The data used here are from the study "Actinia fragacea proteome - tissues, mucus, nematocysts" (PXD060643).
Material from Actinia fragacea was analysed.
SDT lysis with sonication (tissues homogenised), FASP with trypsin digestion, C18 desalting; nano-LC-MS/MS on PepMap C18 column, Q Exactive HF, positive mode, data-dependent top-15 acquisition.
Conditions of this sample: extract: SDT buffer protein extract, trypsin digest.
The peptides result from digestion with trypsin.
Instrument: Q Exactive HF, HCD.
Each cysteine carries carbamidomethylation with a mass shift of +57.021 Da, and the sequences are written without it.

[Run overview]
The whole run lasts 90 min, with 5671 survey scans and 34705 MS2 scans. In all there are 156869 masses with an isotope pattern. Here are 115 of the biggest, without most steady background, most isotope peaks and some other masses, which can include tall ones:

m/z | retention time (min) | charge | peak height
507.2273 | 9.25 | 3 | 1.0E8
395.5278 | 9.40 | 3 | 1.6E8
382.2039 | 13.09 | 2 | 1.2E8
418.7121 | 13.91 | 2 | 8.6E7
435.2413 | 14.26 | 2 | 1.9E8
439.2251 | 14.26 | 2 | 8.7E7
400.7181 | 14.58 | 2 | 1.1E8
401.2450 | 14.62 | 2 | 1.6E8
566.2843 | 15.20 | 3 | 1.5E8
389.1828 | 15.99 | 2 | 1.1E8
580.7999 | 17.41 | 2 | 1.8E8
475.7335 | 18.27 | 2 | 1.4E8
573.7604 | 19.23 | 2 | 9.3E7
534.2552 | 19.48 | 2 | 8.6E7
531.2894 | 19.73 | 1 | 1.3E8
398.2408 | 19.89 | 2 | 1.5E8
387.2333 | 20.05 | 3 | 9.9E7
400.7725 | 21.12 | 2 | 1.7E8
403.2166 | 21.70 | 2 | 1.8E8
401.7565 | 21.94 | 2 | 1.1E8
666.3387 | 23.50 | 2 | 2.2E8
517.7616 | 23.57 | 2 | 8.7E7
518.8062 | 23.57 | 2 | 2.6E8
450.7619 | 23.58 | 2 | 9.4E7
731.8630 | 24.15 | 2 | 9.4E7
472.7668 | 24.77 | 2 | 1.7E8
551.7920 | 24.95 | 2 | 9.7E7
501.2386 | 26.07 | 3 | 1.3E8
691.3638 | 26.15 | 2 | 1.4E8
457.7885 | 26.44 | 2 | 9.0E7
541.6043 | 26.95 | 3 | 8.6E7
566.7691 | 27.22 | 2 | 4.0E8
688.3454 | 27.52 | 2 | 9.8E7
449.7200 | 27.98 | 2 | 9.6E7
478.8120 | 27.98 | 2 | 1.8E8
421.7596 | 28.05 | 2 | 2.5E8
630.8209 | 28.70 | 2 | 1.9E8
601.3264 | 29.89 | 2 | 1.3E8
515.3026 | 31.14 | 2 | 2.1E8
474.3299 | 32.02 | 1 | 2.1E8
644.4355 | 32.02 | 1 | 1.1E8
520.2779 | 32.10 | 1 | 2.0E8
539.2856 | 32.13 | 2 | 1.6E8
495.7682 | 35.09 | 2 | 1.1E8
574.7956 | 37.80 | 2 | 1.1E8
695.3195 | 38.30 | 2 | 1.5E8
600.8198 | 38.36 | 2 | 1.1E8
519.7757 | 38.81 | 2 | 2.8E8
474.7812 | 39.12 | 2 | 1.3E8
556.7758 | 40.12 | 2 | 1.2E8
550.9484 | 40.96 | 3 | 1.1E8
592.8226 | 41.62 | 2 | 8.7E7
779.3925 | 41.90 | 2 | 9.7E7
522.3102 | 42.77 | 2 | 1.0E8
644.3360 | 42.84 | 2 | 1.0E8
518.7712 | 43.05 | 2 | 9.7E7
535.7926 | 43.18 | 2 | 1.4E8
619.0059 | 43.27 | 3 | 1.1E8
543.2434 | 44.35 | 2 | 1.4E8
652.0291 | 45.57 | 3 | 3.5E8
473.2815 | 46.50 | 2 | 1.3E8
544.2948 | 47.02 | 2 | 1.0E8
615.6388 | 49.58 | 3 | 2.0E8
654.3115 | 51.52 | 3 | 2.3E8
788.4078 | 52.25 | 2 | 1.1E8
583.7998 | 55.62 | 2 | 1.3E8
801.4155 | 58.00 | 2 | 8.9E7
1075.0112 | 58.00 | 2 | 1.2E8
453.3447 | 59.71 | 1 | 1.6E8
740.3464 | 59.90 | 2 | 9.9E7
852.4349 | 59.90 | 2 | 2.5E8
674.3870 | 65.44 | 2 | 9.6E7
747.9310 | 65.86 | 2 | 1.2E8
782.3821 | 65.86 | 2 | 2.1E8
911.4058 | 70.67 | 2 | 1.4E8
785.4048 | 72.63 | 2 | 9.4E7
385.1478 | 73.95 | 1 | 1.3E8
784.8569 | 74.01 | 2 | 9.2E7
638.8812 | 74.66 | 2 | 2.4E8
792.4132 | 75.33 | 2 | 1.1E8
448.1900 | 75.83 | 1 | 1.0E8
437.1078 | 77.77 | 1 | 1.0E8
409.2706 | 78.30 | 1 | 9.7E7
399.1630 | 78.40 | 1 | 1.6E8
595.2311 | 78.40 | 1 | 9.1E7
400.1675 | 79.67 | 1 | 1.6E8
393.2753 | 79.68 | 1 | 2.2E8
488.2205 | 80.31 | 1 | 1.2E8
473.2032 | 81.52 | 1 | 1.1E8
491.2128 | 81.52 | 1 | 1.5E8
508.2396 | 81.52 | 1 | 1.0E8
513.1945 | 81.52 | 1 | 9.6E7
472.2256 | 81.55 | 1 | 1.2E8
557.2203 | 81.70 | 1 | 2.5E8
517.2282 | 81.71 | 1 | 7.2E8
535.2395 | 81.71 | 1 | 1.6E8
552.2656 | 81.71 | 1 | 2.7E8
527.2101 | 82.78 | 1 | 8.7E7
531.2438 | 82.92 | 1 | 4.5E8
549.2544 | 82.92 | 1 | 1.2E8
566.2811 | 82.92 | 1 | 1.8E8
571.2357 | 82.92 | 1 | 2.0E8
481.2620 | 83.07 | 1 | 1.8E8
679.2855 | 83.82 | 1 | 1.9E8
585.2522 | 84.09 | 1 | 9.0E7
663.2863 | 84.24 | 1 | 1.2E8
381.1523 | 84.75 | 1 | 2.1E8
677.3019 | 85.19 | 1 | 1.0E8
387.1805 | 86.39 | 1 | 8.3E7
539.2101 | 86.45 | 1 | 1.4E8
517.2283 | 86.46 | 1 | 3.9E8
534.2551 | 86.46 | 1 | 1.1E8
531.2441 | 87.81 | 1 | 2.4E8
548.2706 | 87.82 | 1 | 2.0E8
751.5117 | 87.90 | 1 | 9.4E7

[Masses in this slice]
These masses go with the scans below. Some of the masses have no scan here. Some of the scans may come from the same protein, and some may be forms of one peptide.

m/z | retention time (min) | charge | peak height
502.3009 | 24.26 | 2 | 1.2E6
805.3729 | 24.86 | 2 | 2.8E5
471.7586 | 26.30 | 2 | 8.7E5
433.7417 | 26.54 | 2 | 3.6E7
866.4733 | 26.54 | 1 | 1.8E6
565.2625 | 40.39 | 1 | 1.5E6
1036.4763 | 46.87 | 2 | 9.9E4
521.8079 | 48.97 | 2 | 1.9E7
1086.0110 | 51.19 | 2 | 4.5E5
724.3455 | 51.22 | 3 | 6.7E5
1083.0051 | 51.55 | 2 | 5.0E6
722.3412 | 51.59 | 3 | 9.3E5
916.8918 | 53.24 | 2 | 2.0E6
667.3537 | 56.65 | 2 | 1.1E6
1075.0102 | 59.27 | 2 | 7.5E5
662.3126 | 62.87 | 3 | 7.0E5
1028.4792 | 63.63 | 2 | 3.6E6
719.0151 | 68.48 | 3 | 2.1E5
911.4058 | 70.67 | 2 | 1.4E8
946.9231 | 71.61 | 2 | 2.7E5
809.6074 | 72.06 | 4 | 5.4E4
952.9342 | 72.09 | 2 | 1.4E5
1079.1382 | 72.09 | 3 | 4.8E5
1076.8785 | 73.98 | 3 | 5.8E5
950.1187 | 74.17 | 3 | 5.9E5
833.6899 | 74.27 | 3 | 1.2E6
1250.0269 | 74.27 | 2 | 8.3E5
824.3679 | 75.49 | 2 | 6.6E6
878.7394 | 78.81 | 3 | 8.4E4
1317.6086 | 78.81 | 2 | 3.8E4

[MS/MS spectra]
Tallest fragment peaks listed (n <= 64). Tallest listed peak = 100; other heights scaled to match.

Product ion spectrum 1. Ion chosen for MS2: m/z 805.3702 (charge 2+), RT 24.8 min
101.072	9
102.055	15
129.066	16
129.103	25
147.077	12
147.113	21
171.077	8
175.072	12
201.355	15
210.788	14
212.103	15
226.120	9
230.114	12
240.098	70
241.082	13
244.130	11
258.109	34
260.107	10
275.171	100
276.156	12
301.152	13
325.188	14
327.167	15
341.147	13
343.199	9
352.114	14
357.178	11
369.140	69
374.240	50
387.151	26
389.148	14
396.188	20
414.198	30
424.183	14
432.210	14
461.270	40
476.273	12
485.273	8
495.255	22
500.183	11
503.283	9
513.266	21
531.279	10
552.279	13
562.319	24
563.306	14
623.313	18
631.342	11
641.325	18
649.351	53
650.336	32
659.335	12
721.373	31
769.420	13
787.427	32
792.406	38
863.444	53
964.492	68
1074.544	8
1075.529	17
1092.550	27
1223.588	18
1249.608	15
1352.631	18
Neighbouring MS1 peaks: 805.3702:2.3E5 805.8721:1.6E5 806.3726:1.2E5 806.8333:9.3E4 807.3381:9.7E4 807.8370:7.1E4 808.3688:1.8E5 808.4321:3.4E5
Fragment assignments:
ion	m/z
y1 +K	147.113
y2 +E	276.156
y4 +SL	476.273
y5 +S	563.306
y6 +S	650.336
y7 +A	721.373
y8 +A	792.406
y9 +A	863.444
y10 +T	964.492
y11 +Q	1092.550
y12 +M	1223.588
y13 +E	1352.631
b2 +EQ	258.109
b3 +E	387.151
y1-H2O	129.103
y11-H2O	1074.544
y11-NH3	1075.529
b2-H2O	240.098
b2-NH3	241.082
b3-H2O	369.140
b4-H2O	500.183
a1	102.055
a2	230.114
int(SS-CO)	147.077
int(SS)	175.072
int(TAA-H2O)	226.120
int(TAA)	244.130
int(MQ)	260.107
int(QTA)	301.152
int(QEM)	389.148
immonium Q	101.072
Candidate: EQEMQTAAASSSLEK 0.99

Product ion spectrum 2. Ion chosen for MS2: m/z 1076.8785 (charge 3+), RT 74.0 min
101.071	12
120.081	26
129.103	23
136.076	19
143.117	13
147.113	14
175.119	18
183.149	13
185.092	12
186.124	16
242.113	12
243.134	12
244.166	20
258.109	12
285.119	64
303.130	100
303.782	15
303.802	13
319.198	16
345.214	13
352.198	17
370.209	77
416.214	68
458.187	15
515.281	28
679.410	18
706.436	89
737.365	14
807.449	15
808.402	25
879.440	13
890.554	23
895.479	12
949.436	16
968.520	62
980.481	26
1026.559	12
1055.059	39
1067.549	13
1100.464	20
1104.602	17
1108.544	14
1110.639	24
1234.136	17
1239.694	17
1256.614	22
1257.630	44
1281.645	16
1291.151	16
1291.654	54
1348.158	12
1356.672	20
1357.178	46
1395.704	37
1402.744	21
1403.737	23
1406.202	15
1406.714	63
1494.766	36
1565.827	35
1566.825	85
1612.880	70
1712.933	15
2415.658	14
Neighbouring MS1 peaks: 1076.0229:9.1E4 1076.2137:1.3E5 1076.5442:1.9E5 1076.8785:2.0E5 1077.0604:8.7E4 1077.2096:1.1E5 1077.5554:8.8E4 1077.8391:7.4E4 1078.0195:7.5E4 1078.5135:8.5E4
Fragment assignments:
ion	m/z
y1 +R	175.119
y6	706.436
y8 +AL	890.554
y10 +GY	1110.639
y11 +E	1239.694
y12 +Y	1402.744
y14 +PI	1612.880
b3 +[Carbamyl]-TTG	303.130
b4 +I	416.214
b5 +V	515.281
b3-H2O	285.119
immonium F	120.081
immonium Y	136.076
y12 isotope	1403.737
Candidate: [Carbamyl]-TTGIVFDSGDGVSHTVPIYEGYALPHAILR 0.40

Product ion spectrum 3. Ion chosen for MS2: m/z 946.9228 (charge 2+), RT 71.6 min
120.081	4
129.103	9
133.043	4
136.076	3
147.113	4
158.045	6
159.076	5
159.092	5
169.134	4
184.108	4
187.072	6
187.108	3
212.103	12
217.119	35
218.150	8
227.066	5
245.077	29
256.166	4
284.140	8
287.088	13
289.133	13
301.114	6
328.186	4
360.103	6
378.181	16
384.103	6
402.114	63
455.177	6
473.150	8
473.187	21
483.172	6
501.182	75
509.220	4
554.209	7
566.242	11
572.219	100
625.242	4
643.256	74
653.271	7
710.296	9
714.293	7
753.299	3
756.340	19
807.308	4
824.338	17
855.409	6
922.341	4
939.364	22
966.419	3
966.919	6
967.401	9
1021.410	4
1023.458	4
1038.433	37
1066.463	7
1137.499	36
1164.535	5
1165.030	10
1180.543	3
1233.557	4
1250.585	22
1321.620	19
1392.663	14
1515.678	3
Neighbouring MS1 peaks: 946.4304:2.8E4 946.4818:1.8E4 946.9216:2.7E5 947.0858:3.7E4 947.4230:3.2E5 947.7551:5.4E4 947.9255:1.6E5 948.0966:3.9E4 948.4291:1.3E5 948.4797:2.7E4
Fragment assignments:
ion	m/z
y1 +K	147.113
y7	753.299
y9 +VD	967.401
y10 +V	1066.463
y12 +AL	1250.585
y13 +A	1321.620
b4	473.150
b5 +V	572.219
b6 +A	643.256
b7 +A	714.293
y1-H2O	129.103
y2-H2O	289.133
y12-NH3	1233.557
b5-H2O	554.209
b6-H2O	625.242
int(AAL)	256.166
int(DED)	360.103
immonium C(cam)	133.043
Candidate: [Acetyl]-ADEDVAALVVDNGSGMCK 0.90

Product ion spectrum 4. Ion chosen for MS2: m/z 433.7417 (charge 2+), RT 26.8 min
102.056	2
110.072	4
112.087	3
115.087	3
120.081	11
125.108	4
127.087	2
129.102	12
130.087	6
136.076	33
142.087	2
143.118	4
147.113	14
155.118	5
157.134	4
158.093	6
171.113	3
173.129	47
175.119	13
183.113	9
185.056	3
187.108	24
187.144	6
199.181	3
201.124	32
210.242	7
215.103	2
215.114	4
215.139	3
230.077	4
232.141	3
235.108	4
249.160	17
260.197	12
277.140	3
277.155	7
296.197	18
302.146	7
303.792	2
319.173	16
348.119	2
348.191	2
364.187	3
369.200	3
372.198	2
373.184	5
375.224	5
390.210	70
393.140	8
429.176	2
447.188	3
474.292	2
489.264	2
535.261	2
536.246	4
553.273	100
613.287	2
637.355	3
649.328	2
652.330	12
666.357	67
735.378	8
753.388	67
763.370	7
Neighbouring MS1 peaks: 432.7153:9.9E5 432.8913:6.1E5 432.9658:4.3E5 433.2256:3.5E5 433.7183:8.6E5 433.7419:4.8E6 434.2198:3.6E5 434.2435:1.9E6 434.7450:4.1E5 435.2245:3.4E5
Fragment assignments:
ion	m/z
y1 +R	175.119
y2 +G	232.141
y3 +S	319.173
y4 +A	390.210
y5 +Y	553.273
y5^2	277.140
y6 +L	666.357
y7 +S	753.388
b2 +LS	201.124
y1-NH3	158.093
y2-NH3	215.114
y3-NH3	302.146
y4-H2O	372.198
y4-NH3	373.184
y5-H2O	535.261
y5-NH3	536.246
y6-NH3	649.328
y7-H2O	735.378
b2-H2O	183.113
b3-H2O	296.197
a2	173.129
int(YA)	235.108
int(LY-CO)	249.160
int(LY)	277.155
int(LYA)	348.191
int(SLY)	364.187
immonium R-NH3	112.087
immonium Y	136.076
Candidate: LSLYASGR 0.99

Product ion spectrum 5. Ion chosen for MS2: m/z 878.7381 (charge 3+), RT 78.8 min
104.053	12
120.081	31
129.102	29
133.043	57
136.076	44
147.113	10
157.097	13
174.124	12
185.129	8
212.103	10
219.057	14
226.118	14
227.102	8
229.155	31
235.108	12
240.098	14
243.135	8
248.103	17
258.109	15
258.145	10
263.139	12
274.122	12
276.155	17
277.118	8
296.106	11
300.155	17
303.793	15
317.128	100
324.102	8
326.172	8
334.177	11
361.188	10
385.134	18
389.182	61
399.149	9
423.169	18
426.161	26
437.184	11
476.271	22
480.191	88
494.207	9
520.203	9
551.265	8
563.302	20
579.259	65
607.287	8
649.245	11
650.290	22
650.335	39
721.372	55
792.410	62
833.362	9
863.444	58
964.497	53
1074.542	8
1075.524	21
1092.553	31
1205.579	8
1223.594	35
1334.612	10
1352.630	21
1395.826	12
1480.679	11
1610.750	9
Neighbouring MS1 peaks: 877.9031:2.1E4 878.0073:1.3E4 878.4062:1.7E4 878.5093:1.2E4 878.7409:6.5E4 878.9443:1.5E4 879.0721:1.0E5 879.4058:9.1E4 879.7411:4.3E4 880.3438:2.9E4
Against scan 1, this peptide measures about 1024.47 Da heavier. Shared peaks include that scan's y6, y7, y8, y9, y10, y11, y12 and y13.
Fragment assignments:
ion	m/z
y1 +K	147.113
y2 +E	276.155
y4 +SL	476.271
y5 +S	563.302
y6 +S	650.335
y7 +A	721.372
y7^2	361.188
y8 +A	792.410
y9 +A	863.444
y10 +T	964.497
y11 +Q	1092.553
y12 +M	1223.594
y13 +E	1352.630
b1 +[Carbamyl]-L	157.097
b2 +C	317.128
b3 +Y	480.191
b4 +V	579.259
b5 +A	650.290
y2-H2O	258.145
y11-H2O	1074.542
y11-NH3	1075.524
y12-H2O	1205.579
a1	129.102
a4	551.265
int(AL)	185.129
int(EQ-H2O)	240.098
int(LE)	243.135
int(EQ)	258.109
int(YV)	263.139
int(FE)	277.118
int(CY-CO)	296.106
int(ALD)	300.155
int(CY)	324.102
int(YVA)	334.177
int(CYV)	423.169
int(CYVA)	494.207
int(DFEQ)	520.203
immonium M	104.053
immonium F	120.081
immonium C(cam)	133.043
immonium Y	136.076
Candidate: [Carbamyl]-LCYVALDFEQEMQTAAASSSLEK 0.90

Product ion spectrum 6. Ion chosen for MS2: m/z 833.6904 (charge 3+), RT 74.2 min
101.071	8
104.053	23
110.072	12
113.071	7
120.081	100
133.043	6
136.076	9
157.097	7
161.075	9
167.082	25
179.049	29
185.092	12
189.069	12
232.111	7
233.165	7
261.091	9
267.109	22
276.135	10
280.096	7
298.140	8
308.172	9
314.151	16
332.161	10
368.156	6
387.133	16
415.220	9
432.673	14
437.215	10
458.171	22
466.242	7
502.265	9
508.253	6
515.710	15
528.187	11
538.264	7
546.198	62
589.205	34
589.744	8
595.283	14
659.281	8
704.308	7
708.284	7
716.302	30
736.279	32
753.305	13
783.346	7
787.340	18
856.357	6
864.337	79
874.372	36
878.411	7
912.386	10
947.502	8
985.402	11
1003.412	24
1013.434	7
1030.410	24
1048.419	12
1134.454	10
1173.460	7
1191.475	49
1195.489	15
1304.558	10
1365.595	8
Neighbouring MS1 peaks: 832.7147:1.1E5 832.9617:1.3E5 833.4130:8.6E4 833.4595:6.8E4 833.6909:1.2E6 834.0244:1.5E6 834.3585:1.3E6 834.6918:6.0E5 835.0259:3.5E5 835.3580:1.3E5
Fragment assignments:
ion	m/z
y1 +C	179.049
y2 +T	280.096
y4 +HE	546.198
y5 +I	659.281
y6 +G	716.302
y7 +A	787.340
y8 +S	874.372
y9 +E	1003.412
y10 +M	1134.454
y11 +G	1191.475
y12 +L	1304.558
b3 +CPE	387.133
b4 +A	458.171
b5 +M	589.205
b6 +F	736.279
b7 +Q	864.337
b9 +PS	1048.419
b10 +F	1195.489
b12 +LG	1365.595
y4-H2O	528.187
y8-H2O	856.357
y9-H2O	985.402
y11-H2O	1173.460
b9-H2O	1030.410
a1	133.043
a6	708.284
int(PS-CO)	157.097
int(GM-CO)	161.075
int(PS-H2O)	167.082
int(PS)	185.092
int(GM)	189.069
int(ME)	261.091
int(HE)	267.109
int(FQ)	276.135
int(PEA)	298.140
int(GIH)	308.172
int(PSF-H2O)	314.151
int(PSF)	332.161
int(HET)	368.156
int(GIHE)	437.215
int(PSFLG)	502.265
int(PEAMFQ)	704.308
immonium Q	101.071
immonium M	104.053
immonium H	110.072
immonium F	120.081
Candidate: CPEAMFQPSFLGMESAGIHETC 0.99

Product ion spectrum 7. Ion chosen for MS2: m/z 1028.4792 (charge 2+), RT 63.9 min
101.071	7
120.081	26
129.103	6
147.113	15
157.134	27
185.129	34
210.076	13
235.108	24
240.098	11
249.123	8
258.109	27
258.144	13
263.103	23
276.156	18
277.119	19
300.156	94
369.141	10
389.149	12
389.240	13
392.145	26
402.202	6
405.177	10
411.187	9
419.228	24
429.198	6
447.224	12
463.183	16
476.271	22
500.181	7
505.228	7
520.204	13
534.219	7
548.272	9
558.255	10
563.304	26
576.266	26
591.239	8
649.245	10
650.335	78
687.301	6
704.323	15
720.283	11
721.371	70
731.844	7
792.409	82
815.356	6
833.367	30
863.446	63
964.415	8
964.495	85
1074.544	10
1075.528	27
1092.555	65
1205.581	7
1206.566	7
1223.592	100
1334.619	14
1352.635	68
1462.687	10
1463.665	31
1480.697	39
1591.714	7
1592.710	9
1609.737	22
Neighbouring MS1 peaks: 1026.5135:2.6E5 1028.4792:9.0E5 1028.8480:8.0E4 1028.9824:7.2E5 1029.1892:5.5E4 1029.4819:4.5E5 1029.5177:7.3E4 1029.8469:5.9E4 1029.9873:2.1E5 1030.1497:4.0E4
Against scan 1, this peptide measures about 446.22 Da heavier. Shared peaks include scan 1's y6, y7, y8, y9, y10, y11, y12 and y13. Shifted by that mass: scan 1's b2 to 704.323 (b6 here), b3 to 833.367 (b7 here).
Fragment assignments:
ion	m/z
y1 +K	147.113
y2 +E	276.156
y3 +L	389.240
y4 +S	476.271
y5 +S	563.304
y6 +S	650.335
y7 +A	721.371
y8 +A	792.409
y9 +A	863.446
y10 +T	964.495
y11 +Q	1092.555
y12 +M	1223.592
y13 +E	1352.635
y14 +Q	1480.697
y15 +E	1609.737
b2 +AL	185.129
b3 +D	300.156
b4 +F	447.224
b5 +E	576.266
b6 +Q	704.323
b7 +E	833.367
b8 +M	964.415
y1-H2O	129.103
y2-H2O	258.144
y11-H2O	1074.544
y11-NH3	1075.528
y12-H2O	1205.581
y12-NH3	1206.566
y13-H2O	1334.619
y14-H2O	1462.687
y14-NH3	1463.665
y14-H2O^2	731.844
y15-H2O	1591.714
y15-NH3	1592.710
b5-H2O	558.255
b6-NH3	687.301
b7-H2O	815.356
a2	157.134
a4	419.228
a5	548.272
int(DF-CO)	235.108
int(EQ-H2O)	240.098
int(FE-CO)	249.123
int(EQ)	258.109
int(DF)	263.103
int(FE)	277.119
int(QEM)	389.149
int(DFE)	392.145
int(FEQ)	405.177
int(LDFE)	505.228
int(DFEQ)	520.204
int(FEQE)	534.219
immonium Q	101.071
immonium F	120.081
Candidate: ALDFEQEMQTAAASSSLEK 0.99

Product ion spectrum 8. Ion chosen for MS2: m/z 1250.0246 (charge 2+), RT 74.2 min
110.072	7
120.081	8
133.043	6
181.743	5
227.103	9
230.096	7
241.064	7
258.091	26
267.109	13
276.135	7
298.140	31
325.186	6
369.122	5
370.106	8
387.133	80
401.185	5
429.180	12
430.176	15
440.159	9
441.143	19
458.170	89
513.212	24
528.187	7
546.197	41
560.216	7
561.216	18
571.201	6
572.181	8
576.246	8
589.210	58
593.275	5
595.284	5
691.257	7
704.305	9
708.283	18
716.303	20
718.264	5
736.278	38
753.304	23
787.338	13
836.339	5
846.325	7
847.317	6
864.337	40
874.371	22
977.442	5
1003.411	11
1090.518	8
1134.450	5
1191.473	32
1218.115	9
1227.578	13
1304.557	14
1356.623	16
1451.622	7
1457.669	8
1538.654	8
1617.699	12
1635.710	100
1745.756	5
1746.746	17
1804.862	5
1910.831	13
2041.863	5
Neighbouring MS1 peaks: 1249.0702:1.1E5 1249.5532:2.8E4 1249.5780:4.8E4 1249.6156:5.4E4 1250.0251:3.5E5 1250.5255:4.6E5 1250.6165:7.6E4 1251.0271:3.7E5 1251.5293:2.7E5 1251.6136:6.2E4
Same neutral mass as scan 6, at another charge and at about the same time. Recurring here: that scan's y4, y6, y7, y8, y9, y10, y11 and y12.
Fragment assignments:
ion	m/z
y4	546.197
y6 +GI	716.303
y7 +A	787.338
y8 +S	874.371
y9 +E	1003.411
y10 +M	1134.450
y11 +G	1191.473
y12 +L	1304.557
y13 +F	1451.622
y14 +S	1538.654
y15 +P	1635.710
y17 +FQ	1910.831
y18 +M	2041.863
b2 +CP	258.091
b3 +E	387.133
b4 +A	458.170
b5 +M	589.210
b6 +F	736.278
b7 +Q	864.337
y4-H2O	528.187
y15-H2O	1617.699
y16-H2O	1745.756
y16-NH3	1746.746
b3-H2O	369.122
b4-H2O	440.159
b5-H2O	571.201
b6-H2O	718.264
b7-H2O	846.325
b7-NH3	847.317
a1	133.043
a2	230.096
a4	430.176
a5	561.216
a6	708.283
a7	836.339
int(PE)	227.103
int(HE)	267.109
int(FQ)	276.135
int(PEA)	298.140
int(PEAM)	429.180
int(PEAMF)	576.246
int(PEAMFQ)	704.305
immonium H	110.072
immonium F	120.081
Candidate: CPEAMFQPSFLGMESAGIHETC 0.99

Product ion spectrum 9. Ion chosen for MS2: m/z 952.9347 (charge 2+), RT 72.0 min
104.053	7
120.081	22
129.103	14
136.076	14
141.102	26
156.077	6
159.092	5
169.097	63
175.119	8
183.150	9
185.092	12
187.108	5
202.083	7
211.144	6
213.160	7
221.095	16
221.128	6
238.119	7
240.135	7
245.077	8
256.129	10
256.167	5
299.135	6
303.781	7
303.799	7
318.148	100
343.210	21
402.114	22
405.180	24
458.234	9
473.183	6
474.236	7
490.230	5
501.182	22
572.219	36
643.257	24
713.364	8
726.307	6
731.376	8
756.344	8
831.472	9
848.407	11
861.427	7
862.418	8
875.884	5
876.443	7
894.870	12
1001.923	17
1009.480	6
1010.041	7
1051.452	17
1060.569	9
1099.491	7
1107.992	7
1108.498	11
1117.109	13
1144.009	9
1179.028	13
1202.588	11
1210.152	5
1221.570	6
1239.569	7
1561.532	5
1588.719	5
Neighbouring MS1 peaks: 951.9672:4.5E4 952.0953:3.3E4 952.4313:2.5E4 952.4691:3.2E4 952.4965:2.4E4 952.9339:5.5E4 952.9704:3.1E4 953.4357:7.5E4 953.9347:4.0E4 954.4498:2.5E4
Fragment assignments:
ion	m/z
y2 +AM	221.095
y3 +P	318.148
y4 +S	405.180
b4	490.230
b6 +QI	731.376
b7 +M	862.418
b8 +F	1009.480
b10 +ET	1239.569
b2-H2O	240.135
b6-H2O	713.364
b10-H2O	1221.570
int(SPA-H2O)	238.119
int(SPA)	256.129
int(NSP)	299.135
int(MTQI)	474.236
immonium M	104.053
immonium F	120.081
Candidate: EKMTQIMFETFNSPAM 0.99

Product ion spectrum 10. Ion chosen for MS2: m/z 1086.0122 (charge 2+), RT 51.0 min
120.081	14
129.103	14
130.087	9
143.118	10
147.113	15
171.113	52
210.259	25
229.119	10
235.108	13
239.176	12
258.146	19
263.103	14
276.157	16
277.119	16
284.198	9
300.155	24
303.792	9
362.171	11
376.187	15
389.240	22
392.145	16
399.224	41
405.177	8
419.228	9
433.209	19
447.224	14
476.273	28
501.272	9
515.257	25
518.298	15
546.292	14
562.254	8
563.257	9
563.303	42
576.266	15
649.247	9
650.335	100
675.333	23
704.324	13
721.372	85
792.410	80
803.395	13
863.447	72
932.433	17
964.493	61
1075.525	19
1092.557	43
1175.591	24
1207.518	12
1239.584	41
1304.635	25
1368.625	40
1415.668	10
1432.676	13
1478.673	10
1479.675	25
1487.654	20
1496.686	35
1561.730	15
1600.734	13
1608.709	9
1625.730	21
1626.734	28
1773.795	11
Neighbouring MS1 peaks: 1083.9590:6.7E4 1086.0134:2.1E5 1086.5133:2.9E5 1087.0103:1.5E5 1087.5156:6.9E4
Compared with scan 7, this peptide measures about 115.07 Da heavier. Shared peaks include that scan's y4, y5, y6, y7, y8, y9, y10 and y11.
Fragment assignments:
ion	m/z
y1 +K	147.113
y2 +E	276.157
y3 +L	389.240
y4 +S	476.273
y5 +S	563.303
y6 +S	650.335
y7 +A	721.372
y8 +A	792.410
y9 +A	863.447
y10 +T	964.493
y11 +Q	1092.557
y12 +M[Oxidation]	1239.584
y13 +E	1368.625
y14 +Q	1496.686
y15 +E	1625.730
b2 +VA	171.113
b3 +L	284.198
b4 +D	399.224
b5 +F	546.292
b6 +E	675.333
b7 +Q	803.395
b8 +E	932.433
b10 +M[Oxidation]Q	1207.518
b15	1608.709
y1-H2O	129.103
y1-NH3	130.087
y2-H2O	258.146
y11-NH3	1075.525
y12-CH4SO	1175.591
y13-CH4SO	1304.635
y14-H2O	1478.673
y14-NH3	1479.675
y15-CH4SO	1561.730
a2	143.118
a5	518.298
int(LD)	229.119
int(DF-CO)	235.108
int(DF)	263.103
int(FE)	277.119
int(ALD)	300.155
int(LDF)	376.187
int(DFE)	392.145
int(FEQ)	405.177
int(ALDF)	447.224
immonium F	120.081
y15 isotope	1626.734
Candidate: VALDFEQEM[Oxidation]QTAAASSSLEK 0.99

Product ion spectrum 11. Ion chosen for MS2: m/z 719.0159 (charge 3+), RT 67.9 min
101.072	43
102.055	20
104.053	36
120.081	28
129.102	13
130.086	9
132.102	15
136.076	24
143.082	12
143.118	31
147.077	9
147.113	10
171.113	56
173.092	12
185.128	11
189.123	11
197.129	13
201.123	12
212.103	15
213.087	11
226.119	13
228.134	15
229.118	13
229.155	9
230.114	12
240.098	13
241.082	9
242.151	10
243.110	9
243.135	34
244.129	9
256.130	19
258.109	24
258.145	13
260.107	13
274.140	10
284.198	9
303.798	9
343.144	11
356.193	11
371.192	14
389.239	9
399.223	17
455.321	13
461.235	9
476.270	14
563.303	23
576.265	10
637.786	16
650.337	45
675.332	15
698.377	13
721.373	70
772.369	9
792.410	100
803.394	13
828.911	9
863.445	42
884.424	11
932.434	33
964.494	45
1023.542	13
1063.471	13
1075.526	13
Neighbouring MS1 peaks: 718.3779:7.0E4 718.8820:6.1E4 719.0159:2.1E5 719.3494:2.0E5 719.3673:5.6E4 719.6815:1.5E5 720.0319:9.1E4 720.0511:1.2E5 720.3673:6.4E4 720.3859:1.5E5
Against scan 10, this peptide measures about 15.98 Da lighter. Shared peaks include that scan's y3, y4, y5, y6, y7, y8, y9 and y10.
Fragment assignments:
ion	m/z
y1 +K	147.113
y3 +LE	389.239
y4 +S	476.270
y5 +S	563.303
y6 +S	650.337
y7 +A	721.373
y8 +A	792.410
y9 +A	863.445
y10 +T	964.494
b2 +VA	171.113
b3 +L	284.198
b4 +D	399.223
b6 +FE	675.332
b7 +Q	803.394
b8 +E	932.434
b9 +M	1063.471
y1-H2O	129.102
y1-NH3	130.086
y2-H2O	258.145
y11-NH3	1075.526
a2	143.118
int(AA)	143.082
int(TA)	173.092
int(AL)	185.128
int(SL)	201.123
int(QT-H2O)	212.103
int(TAA-H2O)	226.119
int(LD)	229.118
int(QT)	230.114
int(EQ-H2O)	240.098
int(LE)	243.135
int(TAA)	244.129
int(EQ)	258.109
int(MQ)	260.107
immonium Q	101.072
immonium E	102.055
immonium M	104.053
immonium F	120.081
Candidate: VALDFEQEMQTAAASSSLEK 0.99

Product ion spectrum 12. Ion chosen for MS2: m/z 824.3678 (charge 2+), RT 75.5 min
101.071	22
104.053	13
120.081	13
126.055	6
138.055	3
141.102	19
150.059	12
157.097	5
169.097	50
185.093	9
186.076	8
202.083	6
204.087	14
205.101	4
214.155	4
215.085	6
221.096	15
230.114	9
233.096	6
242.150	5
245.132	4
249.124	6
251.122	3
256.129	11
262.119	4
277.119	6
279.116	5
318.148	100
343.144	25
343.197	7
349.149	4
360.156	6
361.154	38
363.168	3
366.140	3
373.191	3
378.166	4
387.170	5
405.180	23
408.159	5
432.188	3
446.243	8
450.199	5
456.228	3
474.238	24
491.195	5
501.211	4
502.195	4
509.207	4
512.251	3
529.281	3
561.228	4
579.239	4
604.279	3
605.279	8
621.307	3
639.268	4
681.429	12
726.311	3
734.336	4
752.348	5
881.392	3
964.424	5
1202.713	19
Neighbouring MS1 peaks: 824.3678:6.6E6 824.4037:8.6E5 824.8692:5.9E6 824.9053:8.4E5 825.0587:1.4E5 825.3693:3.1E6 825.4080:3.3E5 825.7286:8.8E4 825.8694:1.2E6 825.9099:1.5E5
Against scan 9, this peptide measures about 257.13 Da lighter. Recurring here: that scan's y2, y3 and y4. Shifted by that mass: scan 9's b4 to 233.096 (b2 here), b6 to 474.238 (b4 here), b7 to 605.279 (b5 here), b8 to 752.348 (b6 here).
Fragment assignments:
ion	m/z
y1 +M	150.059
y2 +A	221.096
y3 +P	318.148
y4 +S	405.180
b2 +MT	233.096
b3 +Q	361.154
b4 +I	474.238
b5 +M	605.279
b6 +F	752.348
b7 +E	881.392
y4-H2O	387.170
y5-H2O	501.211
y5-NH3	502.195
b2-H2O	215.085
b3-H2O	343.144
b4-H2O	456.228
b6-H2O	734.336
b8-H2O	964.424
a2	205.101
a4	446.243
int(PA-CO)	141.102
int(SP-CO)	157.097
int(PA)	169.097
int(SP)	185.093
int(NS)	202.083
int(QI-CO)	214.155
int(TQ)	230.114
int(QI)	242.150
int(IM)	245.132
int(TF)	249.124
int(MF-CO)	251.122
int(SPA)	256.129
int(FN)	262.119
int(FE)	277.119
int(MF)	279.116
int(TQI)	343.197
int(FNS)	349.149
int(FET-H2O)	360.156
int(TFN)	363.168
int(QIM)	373.191
int(FET)	378.166
int(MFE)	408.159
int(TFNS)	450.199
int(MFET)	509.207
immonium Q	101.071
immonium M	104.053
immonium F	120.081
Candidate: MTQIMFETFNSPAM 0.99

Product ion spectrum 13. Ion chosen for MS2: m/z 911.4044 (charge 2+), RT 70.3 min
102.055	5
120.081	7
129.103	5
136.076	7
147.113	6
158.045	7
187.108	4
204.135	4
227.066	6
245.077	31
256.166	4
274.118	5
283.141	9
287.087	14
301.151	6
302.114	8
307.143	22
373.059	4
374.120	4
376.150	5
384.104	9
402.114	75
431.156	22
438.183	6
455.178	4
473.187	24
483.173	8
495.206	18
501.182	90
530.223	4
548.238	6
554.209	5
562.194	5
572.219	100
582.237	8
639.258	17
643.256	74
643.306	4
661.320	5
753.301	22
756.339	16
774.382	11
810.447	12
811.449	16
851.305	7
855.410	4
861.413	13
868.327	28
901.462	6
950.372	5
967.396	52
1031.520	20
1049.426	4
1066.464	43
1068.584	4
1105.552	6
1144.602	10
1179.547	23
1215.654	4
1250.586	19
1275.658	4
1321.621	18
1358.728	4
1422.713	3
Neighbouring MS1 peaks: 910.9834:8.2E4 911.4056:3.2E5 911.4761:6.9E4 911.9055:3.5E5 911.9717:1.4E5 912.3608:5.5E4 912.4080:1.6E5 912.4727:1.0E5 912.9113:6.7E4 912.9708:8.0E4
Fragment assignments:
ion	m/z
y1 +K	147.113
y2 +C	307.143
y3 +M	438.183
y4 +G	495.206
y5 +S	582.237
y6 +G	639.258
y7 +N	753.301
y8 +D	868.327
y9 +V	967.396
y10 +V	1066.464
y11 +L	1179.547
y12 +A	1250.586
y13 +A	1321.621
y13^2	661.320
b1 +[Acetyl]-D	158.045
b3 +DE	402.114
b4 +V	501.182
b5 +A	572.219
b6 +A	643.256
b7 +L	756.339
b8 +V	855.410
y1-H2O	129.103
y8-NH3	851.305
y9-NH3	950.372
b3-H2O	384.104
b4-H2O	483.173
b5-H2O	554.209
a2	245.077
a3	374.120
a4	473.187
int(AAL)	256.166
immonium E	102.055
Candidate: [Acetyl]-DDEVAALVVDNGSGMCK 0.98

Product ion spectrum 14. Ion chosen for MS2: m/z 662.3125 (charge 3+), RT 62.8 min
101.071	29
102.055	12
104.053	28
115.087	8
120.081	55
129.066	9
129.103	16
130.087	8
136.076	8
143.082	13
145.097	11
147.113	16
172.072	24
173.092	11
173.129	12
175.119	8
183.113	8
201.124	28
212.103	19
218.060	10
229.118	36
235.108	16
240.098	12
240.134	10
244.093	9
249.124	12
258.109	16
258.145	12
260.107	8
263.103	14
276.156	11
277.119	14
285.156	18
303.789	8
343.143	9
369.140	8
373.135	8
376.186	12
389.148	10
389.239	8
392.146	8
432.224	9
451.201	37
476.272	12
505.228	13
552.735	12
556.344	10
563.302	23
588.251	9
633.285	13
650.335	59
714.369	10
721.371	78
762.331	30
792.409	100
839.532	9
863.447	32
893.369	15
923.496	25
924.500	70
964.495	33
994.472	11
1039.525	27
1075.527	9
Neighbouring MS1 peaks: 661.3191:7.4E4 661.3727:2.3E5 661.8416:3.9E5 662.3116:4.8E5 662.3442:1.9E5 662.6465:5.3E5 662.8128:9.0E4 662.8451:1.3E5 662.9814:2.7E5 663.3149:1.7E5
Compared with scan 7, the neutral mass is about 71.03 Da lighter. The peaks in common include that scan's y3, y4, y5, y6, y7, y8, y9 and y10. Moved by the same mass: scan 7's b4 to 376.186 (b3 here), b5 to 505.228 (b4 here), b6 to 633.285 (b5 here), b7 to 762.331 (b6 here), b8 to 893.369 (b7 here).
Fragment assignments:
ion	m/z
y1 +K	147.113
y2 +E	276.156
y3 +L	389.239
y4 +S	476.272
y5 +S	563.302
y6 +S	650.335
y7 +A	721.371
y8 +A	792.409
y9 +A	863.447
y9^2	432.224
y10 +T	964.495
b2 +LD	229.118
b3 +F	376.186
b4 +E	505.228
b5 +Q	633.285
b6 +E	762.331
b7 +M	893.369
y1-H2O	129.103
y1-NH3	130.087
y2-H2O	258.145
y11-NH3	1075.527
a2	201.124
int(AA-CO)	115.087
int(AA)	143.082
int(TA-CO)	145.097
int(TA)	173.092
int(DF-CO)	235.108
int(EQ-H2O)	240.098
int(FE-CO)	249.124
int(EQ)	258.109
int(MQ)	260.107
int(DF)	263.103
int(FE)	277.119
int(QEM)	389.148
int(DFE)	392.146
immonium Q	101.071
immonium E	102.055
immonium M	104.053
immonium F	120.081
Candidate: LDFEQEMQTAAASSSLEK 0.99

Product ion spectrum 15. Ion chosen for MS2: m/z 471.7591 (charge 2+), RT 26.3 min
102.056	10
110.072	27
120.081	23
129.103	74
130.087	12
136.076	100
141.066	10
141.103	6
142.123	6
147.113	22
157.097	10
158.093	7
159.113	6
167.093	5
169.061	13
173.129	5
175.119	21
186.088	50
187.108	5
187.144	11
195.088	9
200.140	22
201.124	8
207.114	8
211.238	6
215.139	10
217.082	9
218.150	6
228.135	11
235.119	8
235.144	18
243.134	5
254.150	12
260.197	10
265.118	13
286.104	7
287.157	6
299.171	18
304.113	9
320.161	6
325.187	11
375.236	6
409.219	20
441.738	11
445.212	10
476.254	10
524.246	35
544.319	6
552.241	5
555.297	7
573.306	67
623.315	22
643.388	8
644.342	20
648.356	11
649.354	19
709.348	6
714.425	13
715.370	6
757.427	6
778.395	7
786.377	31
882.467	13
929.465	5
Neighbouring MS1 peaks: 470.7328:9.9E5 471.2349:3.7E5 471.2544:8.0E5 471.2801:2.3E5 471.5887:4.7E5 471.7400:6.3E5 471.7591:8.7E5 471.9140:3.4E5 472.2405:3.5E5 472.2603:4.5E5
Fragment assignments:
ion	m/z
y1 +K	147.113
y4 +PTM	476.254
y5 +P	573.306
y5^2	287.157
y6 +A	644.342
y7 +L	757.427
b2 +AN	186.088
b3 +L	299.171
y1-H2O	129.103
y1-NH3	130.087
y5-H2O	555.297
b2-NH3	169.061
b8-H2O	778.395
a2	158.093
Candidate: ANLAPPTMK 0.99

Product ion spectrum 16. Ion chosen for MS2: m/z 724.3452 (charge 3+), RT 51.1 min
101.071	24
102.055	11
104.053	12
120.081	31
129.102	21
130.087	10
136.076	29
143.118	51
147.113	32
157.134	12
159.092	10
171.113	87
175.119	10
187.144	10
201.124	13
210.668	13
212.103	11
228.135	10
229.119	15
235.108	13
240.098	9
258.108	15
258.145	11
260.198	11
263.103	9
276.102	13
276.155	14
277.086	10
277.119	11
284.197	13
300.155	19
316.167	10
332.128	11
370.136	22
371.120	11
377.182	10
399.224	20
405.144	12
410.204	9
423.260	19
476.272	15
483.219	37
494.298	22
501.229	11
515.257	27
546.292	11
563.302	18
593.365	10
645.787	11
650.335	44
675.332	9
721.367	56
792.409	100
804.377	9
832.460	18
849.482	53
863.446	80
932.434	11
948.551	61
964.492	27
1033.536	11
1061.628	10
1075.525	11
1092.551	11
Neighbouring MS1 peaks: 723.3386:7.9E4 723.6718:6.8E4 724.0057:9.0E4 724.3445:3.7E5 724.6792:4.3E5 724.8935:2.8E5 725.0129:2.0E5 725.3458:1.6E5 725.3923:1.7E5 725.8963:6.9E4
The same neutral mass as scan 10, in a different charge state and at about the same time. The peaks in common include scan 10's y4, y5, y6, y7, y8, y9, y10 and y11.
Fragment assignments:
ion	m/z
y1 +K	147.113
y2 +E	276.155
y4 +SL	476.272
y5 +S	563.302
y6 +S	650.335
y7 +A	721.367
y8 +A	792.409
y9 +A	863.446
y10 +T	964.492
y11 +Q	1092.551
b2 +VA	171.113
b3 +L	284.197
b4 +D	399.224
b5 +F	546.292
b6 +E	675.332
b8 +QE	932.434
y1-H2O	129.102
y1-NH3	130.087
y2-H2O	258.145
y11-NH3	1075.525
a2	143.118
int(SL)	201.124
int(LD)	229.119
int(DF-CO)	235.108
int(EQ-H2O)	240.098
int(EQ)	258.108
int(DF)	263.103
int(M[Oxidation]Q)	276.102
int(EM[Oxidation])	277.086
int(FE)	277.119
int(ALD)	300.155
int(QEM[Oxidation])	405.144
immonium Q	101.071
immonium E	102.055
immonium M	104.053
immonium F	120.081
Candidate: VALDFEQEM[Oxidation]QTAAASSSLEK 0.99

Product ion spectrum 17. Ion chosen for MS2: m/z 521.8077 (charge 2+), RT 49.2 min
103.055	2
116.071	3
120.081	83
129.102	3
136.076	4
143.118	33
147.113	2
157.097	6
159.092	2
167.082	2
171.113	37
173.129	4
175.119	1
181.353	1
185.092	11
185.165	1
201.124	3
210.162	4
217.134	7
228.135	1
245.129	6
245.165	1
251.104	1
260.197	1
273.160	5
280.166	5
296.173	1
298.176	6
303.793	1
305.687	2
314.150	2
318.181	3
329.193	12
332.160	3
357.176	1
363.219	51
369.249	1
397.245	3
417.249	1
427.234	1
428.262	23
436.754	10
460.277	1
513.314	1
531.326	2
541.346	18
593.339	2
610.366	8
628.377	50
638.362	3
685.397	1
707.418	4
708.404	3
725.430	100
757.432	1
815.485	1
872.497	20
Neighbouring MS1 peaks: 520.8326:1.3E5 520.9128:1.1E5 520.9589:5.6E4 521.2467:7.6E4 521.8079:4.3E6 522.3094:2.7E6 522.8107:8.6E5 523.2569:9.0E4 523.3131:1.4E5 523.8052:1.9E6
Fragment assignments:
ion	m/z
y1 +P	116.071
y3 +GR	329.193
y4 +V	428.262
y5 +I	541.346
y6 +S	628.377
y7 +P	725.430
y7^2	363.219
y8 +F	872.497
y8^2	436.754
b2 +AV	171.113
b3 +F	318.181
y6-H2O	610.366
y6-H2O^2	305.687
y7-H2O	707.418
y7-NH3	708.404
a2	143.118
int(VG-CO)	129.102
int(VG)	157.097
int(PS-H2O)	167.082
int(SI-CO)	173.129
int(PS)	185.092
int(SI)	201.124
int(FP-CO)	217.134
int(FP)	245.129
int(PSI-H2O)	280.166
int(PSI)	298.176
int(FPS-H2O)	314.150
int(FPS)	332.160
int(PSIV)	397.245
immonium F	120.081
Candidate: AVFPSIVGRP 0.99

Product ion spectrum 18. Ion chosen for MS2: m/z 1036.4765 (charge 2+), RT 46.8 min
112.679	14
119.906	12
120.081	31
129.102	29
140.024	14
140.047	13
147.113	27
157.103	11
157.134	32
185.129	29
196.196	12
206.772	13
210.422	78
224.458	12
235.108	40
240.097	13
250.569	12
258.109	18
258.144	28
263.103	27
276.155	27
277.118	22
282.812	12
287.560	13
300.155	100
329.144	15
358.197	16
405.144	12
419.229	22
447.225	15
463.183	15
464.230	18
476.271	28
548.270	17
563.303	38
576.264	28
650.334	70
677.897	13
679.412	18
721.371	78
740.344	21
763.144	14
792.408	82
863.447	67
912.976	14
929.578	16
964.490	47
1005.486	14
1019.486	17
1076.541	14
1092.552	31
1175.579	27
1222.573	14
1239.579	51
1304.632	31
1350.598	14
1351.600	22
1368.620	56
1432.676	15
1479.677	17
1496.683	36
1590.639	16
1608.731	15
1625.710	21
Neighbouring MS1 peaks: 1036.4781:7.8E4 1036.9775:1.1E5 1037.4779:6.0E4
Compared with scan 7, this peptide measures about 15.99 Da heavier. Shared peaks include scan 7's y4, y5, y6, y7, y8, y9, y10 and y11. Moved by the same mass: scan 7's y12 to 1239.579, y13 to 1368.620, y14 to 1496.683.
Fragment assignments:
ion	m/z
y1 +K	147.113
y2 +E	276.155
y4 +SL	476.271
y5 +S	563.303
y6 +S	650.334
y7 +A	721.371
y8 +A	792.408
y9 +A	863.447
y10 +T	964.490
y11 +Q	1092.552
y12 +M[Oxidation]	1239.579
y13 +E	1368.620
y14 +Q	1496.683
b2 +AL	185.129
b3 +D	300.155
b4 +F	447.225
b5 +E	576.264
y1-H2O	129.102
y2-H2O	258.144
y13-CH4SO	1304.632
a2	157.134
a4	419.229
a5	548.270
int(DF-CO)	235.108
int(EQ-H2O)	240.097
int(EQ)	258.109
int(DF)	263.103
int(FE)	277.118
int(QEM[Oxidation])	405.144
immonium F	120.081
Candidate: ALDFEQEM[Oxidation]QTAAASSSLEK 0.99

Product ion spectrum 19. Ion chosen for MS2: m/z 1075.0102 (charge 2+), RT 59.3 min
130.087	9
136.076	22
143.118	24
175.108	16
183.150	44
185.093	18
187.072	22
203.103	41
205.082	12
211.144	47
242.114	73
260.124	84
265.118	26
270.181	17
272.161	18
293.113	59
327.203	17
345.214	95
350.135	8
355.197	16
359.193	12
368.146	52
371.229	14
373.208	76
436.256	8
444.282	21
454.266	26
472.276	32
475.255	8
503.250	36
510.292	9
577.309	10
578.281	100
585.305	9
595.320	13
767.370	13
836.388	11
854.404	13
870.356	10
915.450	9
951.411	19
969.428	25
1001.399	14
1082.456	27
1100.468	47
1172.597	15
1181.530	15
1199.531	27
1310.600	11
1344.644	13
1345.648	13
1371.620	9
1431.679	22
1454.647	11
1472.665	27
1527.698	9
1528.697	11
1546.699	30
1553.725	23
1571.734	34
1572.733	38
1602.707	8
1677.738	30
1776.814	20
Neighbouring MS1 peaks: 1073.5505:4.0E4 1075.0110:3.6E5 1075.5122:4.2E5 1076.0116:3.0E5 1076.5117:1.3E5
Fragment assignments:
ion	m/z
y2 +EG	205.082
y3 +Y	368.146
y5 +PI	578.281
y8 +HTV	915.450
y11 +GVT	1172.597
y13 +GD	1344.644
y14 +S	1431.679
y15 +D	1546.699
y16 +M	1677.738
y17 +V	1776.814
b2 +TT	203.103
b3 +G	260.124
b4 +I	373.208
b5 +V	472.276
b14	1371.620
b15 +T	1472.665
b16 +V	1571.734
y2-H2O	187.072
y3-H2O	350.135
y15-H2O	1528.697
b2-H2O	185.093
b3-H2O	242.114
b4-H2O	355.197
b5-H2O	454.266
b6-H2O	585.305
b15-H2O	1454.647
b16-H2O	1553.725
a2	175.108
a4	345.214
a5	444.282
int(PI-CO)	183.150
int(PI)	211.144
int(YE-CO)	265.118
int(GIV)	270.181
int(TGI)	272.161
int(YE)	293.113
int(TGIV)	371.229
int(PIYE)	503.250
immonium Y	136.076
y13 isotope	1345.648
b16 isotope	1572.733
Candidate: TTGIVMDSGDGVTHTVPIYEG 0.99

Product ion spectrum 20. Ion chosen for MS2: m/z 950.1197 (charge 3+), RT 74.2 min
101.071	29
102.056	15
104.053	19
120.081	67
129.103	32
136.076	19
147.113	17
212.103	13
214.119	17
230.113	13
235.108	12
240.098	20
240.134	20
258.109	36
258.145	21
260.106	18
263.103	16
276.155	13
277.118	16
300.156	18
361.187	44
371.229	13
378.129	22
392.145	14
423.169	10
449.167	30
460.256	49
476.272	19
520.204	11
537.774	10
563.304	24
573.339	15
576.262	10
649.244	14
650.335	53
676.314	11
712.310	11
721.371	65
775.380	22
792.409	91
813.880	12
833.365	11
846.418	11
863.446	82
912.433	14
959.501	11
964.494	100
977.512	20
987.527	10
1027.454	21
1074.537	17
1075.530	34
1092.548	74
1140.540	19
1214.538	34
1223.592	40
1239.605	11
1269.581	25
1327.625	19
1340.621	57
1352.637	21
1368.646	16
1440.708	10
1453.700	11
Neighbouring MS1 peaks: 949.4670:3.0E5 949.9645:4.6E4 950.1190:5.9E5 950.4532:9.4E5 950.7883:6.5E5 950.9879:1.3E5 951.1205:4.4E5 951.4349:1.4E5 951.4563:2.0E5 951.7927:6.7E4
Relative to scan 11, the neutral mass is about 693.31 Da heavier. The peaks in common include that scan's y1, y4, y5, y6, y7, y8, y9 and y10. Shifted by that mass: scan 11's b3 to 977.512 (b8 here), b4 to 1092.548 (b9 here), b6 to 1368.646 (b11 here).
Fragment assignments:
ion	m/z
y1 +K	147.113
y2 +E	276.155
y4 +SL	476.272
y5 +S	563.304
y6 +S	650.335
y7 +A	721.371
y7^2	361.187
y8 +A	792.409
y9 +A	863.446
y10 +T	964.494
y12 +MQ	1223.592
y13 +E	1352.637
b2 +EK	258.145
b3 +L	371.229
b8	977.512
b9 +D	1092.548
b10 +F	1239.605
b11 +E	1368.646
y1-H2O	129.103
b2-H2O	240.134
b5-H2O	676.314
b6-H2O	775.380
b7-H2O	846.418
b8-H2O	959.501
b9-H2O	1074.537
a1	102.056
int(QT-H2O)	212.103
int(AAA)	214.119
int(QT)	230.113
int(DF-CO)	235.108
int(EQ-H2O)	240.098
int(EQ)	258.109
int(MQ)	260.106
int(DF)	263.103
int(FE)	277.118
int(ALD)	300.156
int(DFE)	392.145
int(CYV)	423.169
int(DFEQ)	520.204
immonium Q	101.071
immonium M	104.053
immonium F	120.081
immonium Y	136.076
Candidate: EKLCYVALDFEQEMQTAAASSSLEK 0.99

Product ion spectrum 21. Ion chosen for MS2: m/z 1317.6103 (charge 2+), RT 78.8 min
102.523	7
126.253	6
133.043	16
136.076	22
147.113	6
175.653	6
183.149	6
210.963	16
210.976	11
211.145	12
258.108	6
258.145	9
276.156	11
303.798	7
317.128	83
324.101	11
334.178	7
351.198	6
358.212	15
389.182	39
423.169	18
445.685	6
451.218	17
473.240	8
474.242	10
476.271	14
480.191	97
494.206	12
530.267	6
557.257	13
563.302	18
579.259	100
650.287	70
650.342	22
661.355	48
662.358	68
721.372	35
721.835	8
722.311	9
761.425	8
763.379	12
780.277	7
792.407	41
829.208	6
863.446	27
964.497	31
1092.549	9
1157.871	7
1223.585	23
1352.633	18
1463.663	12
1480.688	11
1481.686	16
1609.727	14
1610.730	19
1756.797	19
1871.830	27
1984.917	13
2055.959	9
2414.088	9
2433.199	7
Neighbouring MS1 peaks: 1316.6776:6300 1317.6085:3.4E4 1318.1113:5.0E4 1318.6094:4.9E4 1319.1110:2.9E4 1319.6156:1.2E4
The same neutral mass as scan 5, at another charge and at about the same time. Recurring here: that scan's y6, y7, y8, y9, y10, y11, y12 and y13.
Fragment assignments:
ion	m/z
y1 +K	147.113
y2 +E	276.156
y4 +SL	476.271
y5 +S	563.302
y6 +S	650.342
y7 +A	721.372
y8 +A	792.407
y9 +A	863.446
y10 +T	964.497
y11 +Q	1092.549
y12 +M	1223.585
y13 +E	1352.633
y14 +Q	1480.688
y15 +E	1609.727
y16 +F	1756.797
y17 +D	1871.830
y19 +AL	2055.959
b2 +[Carbamyl]-LC	317.128
b3 +Y	480.191
b4 +V	579.259
b5 +A	650.287
b6 +L	763.379
y2-H2O	258.145
y14-NH3	1463.663
int(EQ)	258.108
int(CY)	324.101
int(YVA)	334.178
int(CYV)	423.169
int(CYVA)	494.206
immonium C(cam)	133.043
immonium Y	136.076
y14 isotope	1481.686
y15 isotope	1610.730
Candidate: [Carbamyl]-LCYVALDFEQEMQTAAASSSLEK 0.90

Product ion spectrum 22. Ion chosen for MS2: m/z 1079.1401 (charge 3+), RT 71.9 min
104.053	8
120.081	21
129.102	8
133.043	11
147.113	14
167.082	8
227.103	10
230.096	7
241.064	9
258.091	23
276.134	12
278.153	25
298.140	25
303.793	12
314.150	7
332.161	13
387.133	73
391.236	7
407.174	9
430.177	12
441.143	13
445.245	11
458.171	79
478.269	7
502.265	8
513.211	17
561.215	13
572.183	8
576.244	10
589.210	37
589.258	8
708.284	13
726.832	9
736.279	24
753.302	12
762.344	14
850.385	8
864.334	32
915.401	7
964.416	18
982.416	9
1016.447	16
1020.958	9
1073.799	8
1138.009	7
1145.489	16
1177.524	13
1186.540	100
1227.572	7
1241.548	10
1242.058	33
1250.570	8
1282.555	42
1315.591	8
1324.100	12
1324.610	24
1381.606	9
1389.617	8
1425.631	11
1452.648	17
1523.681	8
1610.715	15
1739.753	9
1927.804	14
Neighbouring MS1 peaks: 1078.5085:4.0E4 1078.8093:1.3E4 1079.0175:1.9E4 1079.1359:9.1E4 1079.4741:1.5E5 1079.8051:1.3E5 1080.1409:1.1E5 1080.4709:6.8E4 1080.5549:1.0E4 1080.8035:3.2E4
Compared with scan 6, this peptide measures about 736.35 Da heavier. The peaks in common include scan 6's b3, b4, b5, b6 and b7. Moved by the same mass: that scan's y1 to 915.401 (y7 here), y2 to 1016.447 (y8 here), y4 to 1282.555 (y10 here), y6 to 1452.648 (y12 here), y7 to 1523.681 (y13 here).
Fragment assignments:
ion	m/z
y1 +K	147.113
y2 +M	278.153
y3 +I	391.236
y4 +S	478.269
y7 +CYN	915.401
y8 +T	1016.447
y9 +E	1145.489
y10 +H	1282.555
y12 +GI	1452.648
y12^2	726.832
y13 +A	1523.681
y13^2	762.344
y14 +S	1610.715
y15 +E	1739.753
y17 +GM	1927.804
y17^2	964.416
y18^2 +L	1020.958
y20^2 +SF	1138.009
y21^2 +P	1186.540
y22^2 +Q	1250.570
y23^2 +F	1324.100
y24^2 +M	1389.617
b2 +CP	258.091
b3 +E	387.133
b4 +A	458.171
b5 +M	589.210
b6 +F	736.279
b7 +Q	864.334
y1-H2O	129.102
y21-H2O^2	1177.524
y22-H2O^2	1241.548
y22-NH3^2	1242.058
y23-NH3^2	1315.591
a1	133.043
a2	230.096
a4	430.177
a5	561.215
a6	708.284
int(PE)	227.103
int(FQ)	276.134
int(PEA)	298.140
int(PSF-H2O)	314.150
int(PSF)	332.161
int(MFQ)	407.174
int(PSFL)	445.245
int(PSFLG)	502.265
int(PEAMF)	576.244
immonium M	104.053
immonium F	120.081
y23^2 isotope	1324.610
Candidate: CPEAMFQPSFLGMESAGIHETCYNSIMK 0.99

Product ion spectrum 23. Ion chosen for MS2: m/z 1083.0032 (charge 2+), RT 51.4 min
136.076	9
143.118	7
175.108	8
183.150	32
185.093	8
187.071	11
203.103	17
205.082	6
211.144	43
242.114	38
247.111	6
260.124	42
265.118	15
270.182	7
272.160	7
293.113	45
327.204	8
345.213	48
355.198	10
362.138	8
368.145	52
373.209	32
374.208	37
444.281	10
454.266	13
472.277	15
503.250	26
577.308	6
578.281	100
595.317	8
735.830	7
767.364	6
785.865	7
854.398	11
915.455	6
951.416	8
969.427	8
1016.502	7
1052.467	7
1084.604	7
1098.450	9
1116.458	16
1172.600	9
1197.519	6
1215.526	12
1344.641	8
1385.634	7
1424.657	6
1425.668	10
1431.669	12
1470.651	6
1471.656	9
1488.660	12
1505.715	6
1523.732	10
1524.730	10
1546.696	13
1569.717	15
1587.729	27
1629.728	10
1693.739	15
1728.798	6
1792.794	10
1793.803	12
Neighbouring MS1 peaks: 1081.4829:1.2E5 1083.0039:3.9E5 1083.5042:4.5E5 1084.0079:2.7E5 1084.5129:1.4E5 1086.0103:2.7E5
Against scan 19, the neutral mass is about 15.99 Da heavier. Shared peaks include scan 19's y2, y3, y5, y8, y11, y13, y14 and y15. Shifted by that mass: that scan's b15 to 1488.660, b16 to 1587.729, y16 to 1693.739, y17 to 1792.794.
Fragment assignments:
ion	m/z
y2 +EG	205.082
y3 +Y	368.145
y5 +PI	578.281
y8 +HTV	915.455
y9 +T	1016.502
y11 +GV	1172.600
y13 +GD	1344.641
y14 +S	1431.669
y15 +D	1546.696
y16 +M[Oxidation]	1693.739
y17 +V	1792.794
b2 +TT	203.103
b3 +G	260.124
b4 +I	373.209
b5 +V	472.277
b15	1488.660
b16 +V	1587.729
y2-H2O	187.071
y16-CH4SO	1629.728
y17-CH4SO	1728.798
b2-H2O	185.093
b3-H2O	242.114
b4-H2O	355.198
b5-H2O	454.266
b15-CH4SO	1424.657
b15-H2O	1470.651
b15-H2O^2	735.830
b16-CH4SO	1523.732
b16-H2O	1569.717
a2	175.108
a4	345.213
a5	444.281
int(PI-CO)	183.150
int(PI)	211.144
int(VM[Oxidation])	247.111
int(YE-CO)	265.118
int(GIV)	270.182
int(TGI)	272.160
int(YE)	293.113
int(VM[Oxidation]D)	362.138
int(PIY)	374.208
int(PIYE)	503.250
immonium Y	136.076
b15-CH4SO isotope	1425.668
b15-H2O isotope	1471.656
b16-CH4SO isotope	1524.730
y17 isotope	1793.803
Candidate: TTGIVM[Oxidation]DSGDGVTHTVPIYEG 0.99

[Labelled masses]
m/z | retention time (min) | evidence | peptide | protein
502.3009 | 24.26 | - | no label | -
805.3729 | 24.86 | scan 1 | EQEMQTAAASSSLEK | a variant or close relative of Actin, cytoplasmic-like (A0A6P8IXP3)
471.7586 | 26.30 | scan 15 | ANLAPPTMK | a variant or close relative of Actin, cytoplasmic-like (A0A6P8IXP3)
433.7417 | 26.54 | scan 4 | LSLYASGR | Actin, cytoplasmic-like (A0A6P8IXP3)
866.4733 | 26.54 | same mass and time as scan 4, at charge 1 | LSLYASGR | Actin, cytoplasmic-like (A0A6P8IXP3)
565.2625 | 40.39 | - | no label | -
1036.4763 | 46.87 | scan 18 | ALDFEQEM[Oxidation]QTAAASSSLEK | a variant or close relative of Actin, cytoplasmic-like (A0A6P8IXP3)
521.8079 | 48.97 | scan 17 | AVFPSIVGRP | Actin, cytoplasmic-like (A0A6P8IXP3)
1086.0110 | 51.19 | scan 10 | VALDFEQEM[Oxidation]QTAAASSSLEK | a variant or close relative of Actin, cytoplasmic-like (A0A6P8IXP3)
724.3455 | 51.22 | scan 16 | VALDFEQEM[Oxidation]QTAAASSSLEK | a variant or close relative of Actin, cytoplasmic-like (A0A6P8IXP3)
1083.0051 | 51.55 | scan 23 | TTGIVM[Oxidation]DSGDGVTHTVPIYEG | Actin, cytoplasmic-like (A0A6P8IXP3)
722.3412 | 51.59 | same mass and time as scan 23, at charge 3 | TTGIVM[Oxidation]DSGDGVTHTVPIYEG | Actin, cytoplasmic-like (A0A6P8IXP3)
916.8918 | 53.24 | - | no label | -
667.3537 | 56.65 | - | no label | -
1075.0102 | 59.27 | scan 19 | TTGIVMDSGDGVTHTVPIYEG | Actin, cytoplasmic-like (A0A6P8IXP3)
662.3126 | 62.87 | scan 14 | LDFEQEMQTAAASSSLEK | a variant or close relative of Actin, cytoplasmic-like (A0A6P8IXP3)
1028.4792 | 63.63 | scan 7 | ALDFEQEMQTAAASSSLEK | a variant or close relative of Actin, cytoplasmic-like (A0A6P8IXP3)
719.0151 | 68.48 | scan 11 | VALDFEQEMQTAAASSSLEK | a variant or close relative of Actin, cytoplasmic-like (A0A6P8IXP3)
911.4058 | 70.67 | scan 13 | [Acetyl]-DDEVAALVVDNGSGMCK | a variant or close relative of Actin, cytoplasmic-like (A0A6P8IXP3)
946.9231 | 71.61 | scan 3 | [Acetyl]-ADEDVAALVVDNGSGMCK | a variant or close relative of Actin, cytoplasmic-like (A0A6P8IXP3)
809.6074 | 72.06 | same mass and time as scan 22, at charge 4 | CPEAMFQPSFLGMESAGIHETCYNSIMK | a variant or close relative of Actin, cytoplasmic-like (A0A6P8IXP3)
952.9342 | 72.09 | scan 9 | EKMTQIMFETFNSPAM | Actin, cytoplasmic-like (A0A6P8IXP3)
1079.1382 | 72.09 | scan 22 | CPEAMFQPSFLGMESAGIHETCYNSIMK | a variant or close relative of Actin, cytoplasmic-like (A0A6P8IXP3)
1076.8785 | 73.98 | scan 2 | [Carbamyl]-TTGIVFDSGDGVSHTVPIYEGYALPHAILR (only a guess) | a variant or close relative of Actin, cytoplasmic-like (A0A6P8IXP3), if the peptide is right
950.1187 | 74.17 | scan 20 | EKLCYVALDFEQEMQTAAASSSLEK | a variant or close relative of Actin, cytoplasmic-like (A0A6P8IXP3)
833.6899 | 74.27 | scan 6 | CPEAMFQPSFLGMESAGIHETC | a variant or close relative of Actin, cytoplasmic-like (A0A6P8IXP3)
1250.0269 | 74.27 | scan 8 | CPEAMFQPSFLGMESAGIHETC | a variant or close relative of Actin, cytoplasmic-like (A0A6P8IXP3)
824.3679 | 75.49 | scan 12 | MTQIMFETFNSPAM | Actin, cytoplasmic-like (A0A6P8IXP3)
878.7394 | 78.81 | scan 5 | [Carbamyl]-LCYVALDFEQEMQTAAASSSLEK | a variant or close relative of Actin, cytoplasmic-like (A0A6P8IXP3)
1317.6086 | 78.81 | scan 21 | [Carbamyl]-LCYVALDFEQEMQTAAASSSLEK | a variant or close relative of Actin, cytoplasmic-like (A0A6P8IXP3)

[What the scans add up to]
- Scans 1, 3, 4, 5, 6, 7, 8, 9, 10, 11, 12, 13, 14, 15, 16, 17, 18, 19, 20, 21, 22 and 23: 16 peptides of Actin, cytoplasmic-like (LOC116305986, A0A6P8IXP3, Actinia tenebrosa) or of its close relatives. Scan 2 may belong here too.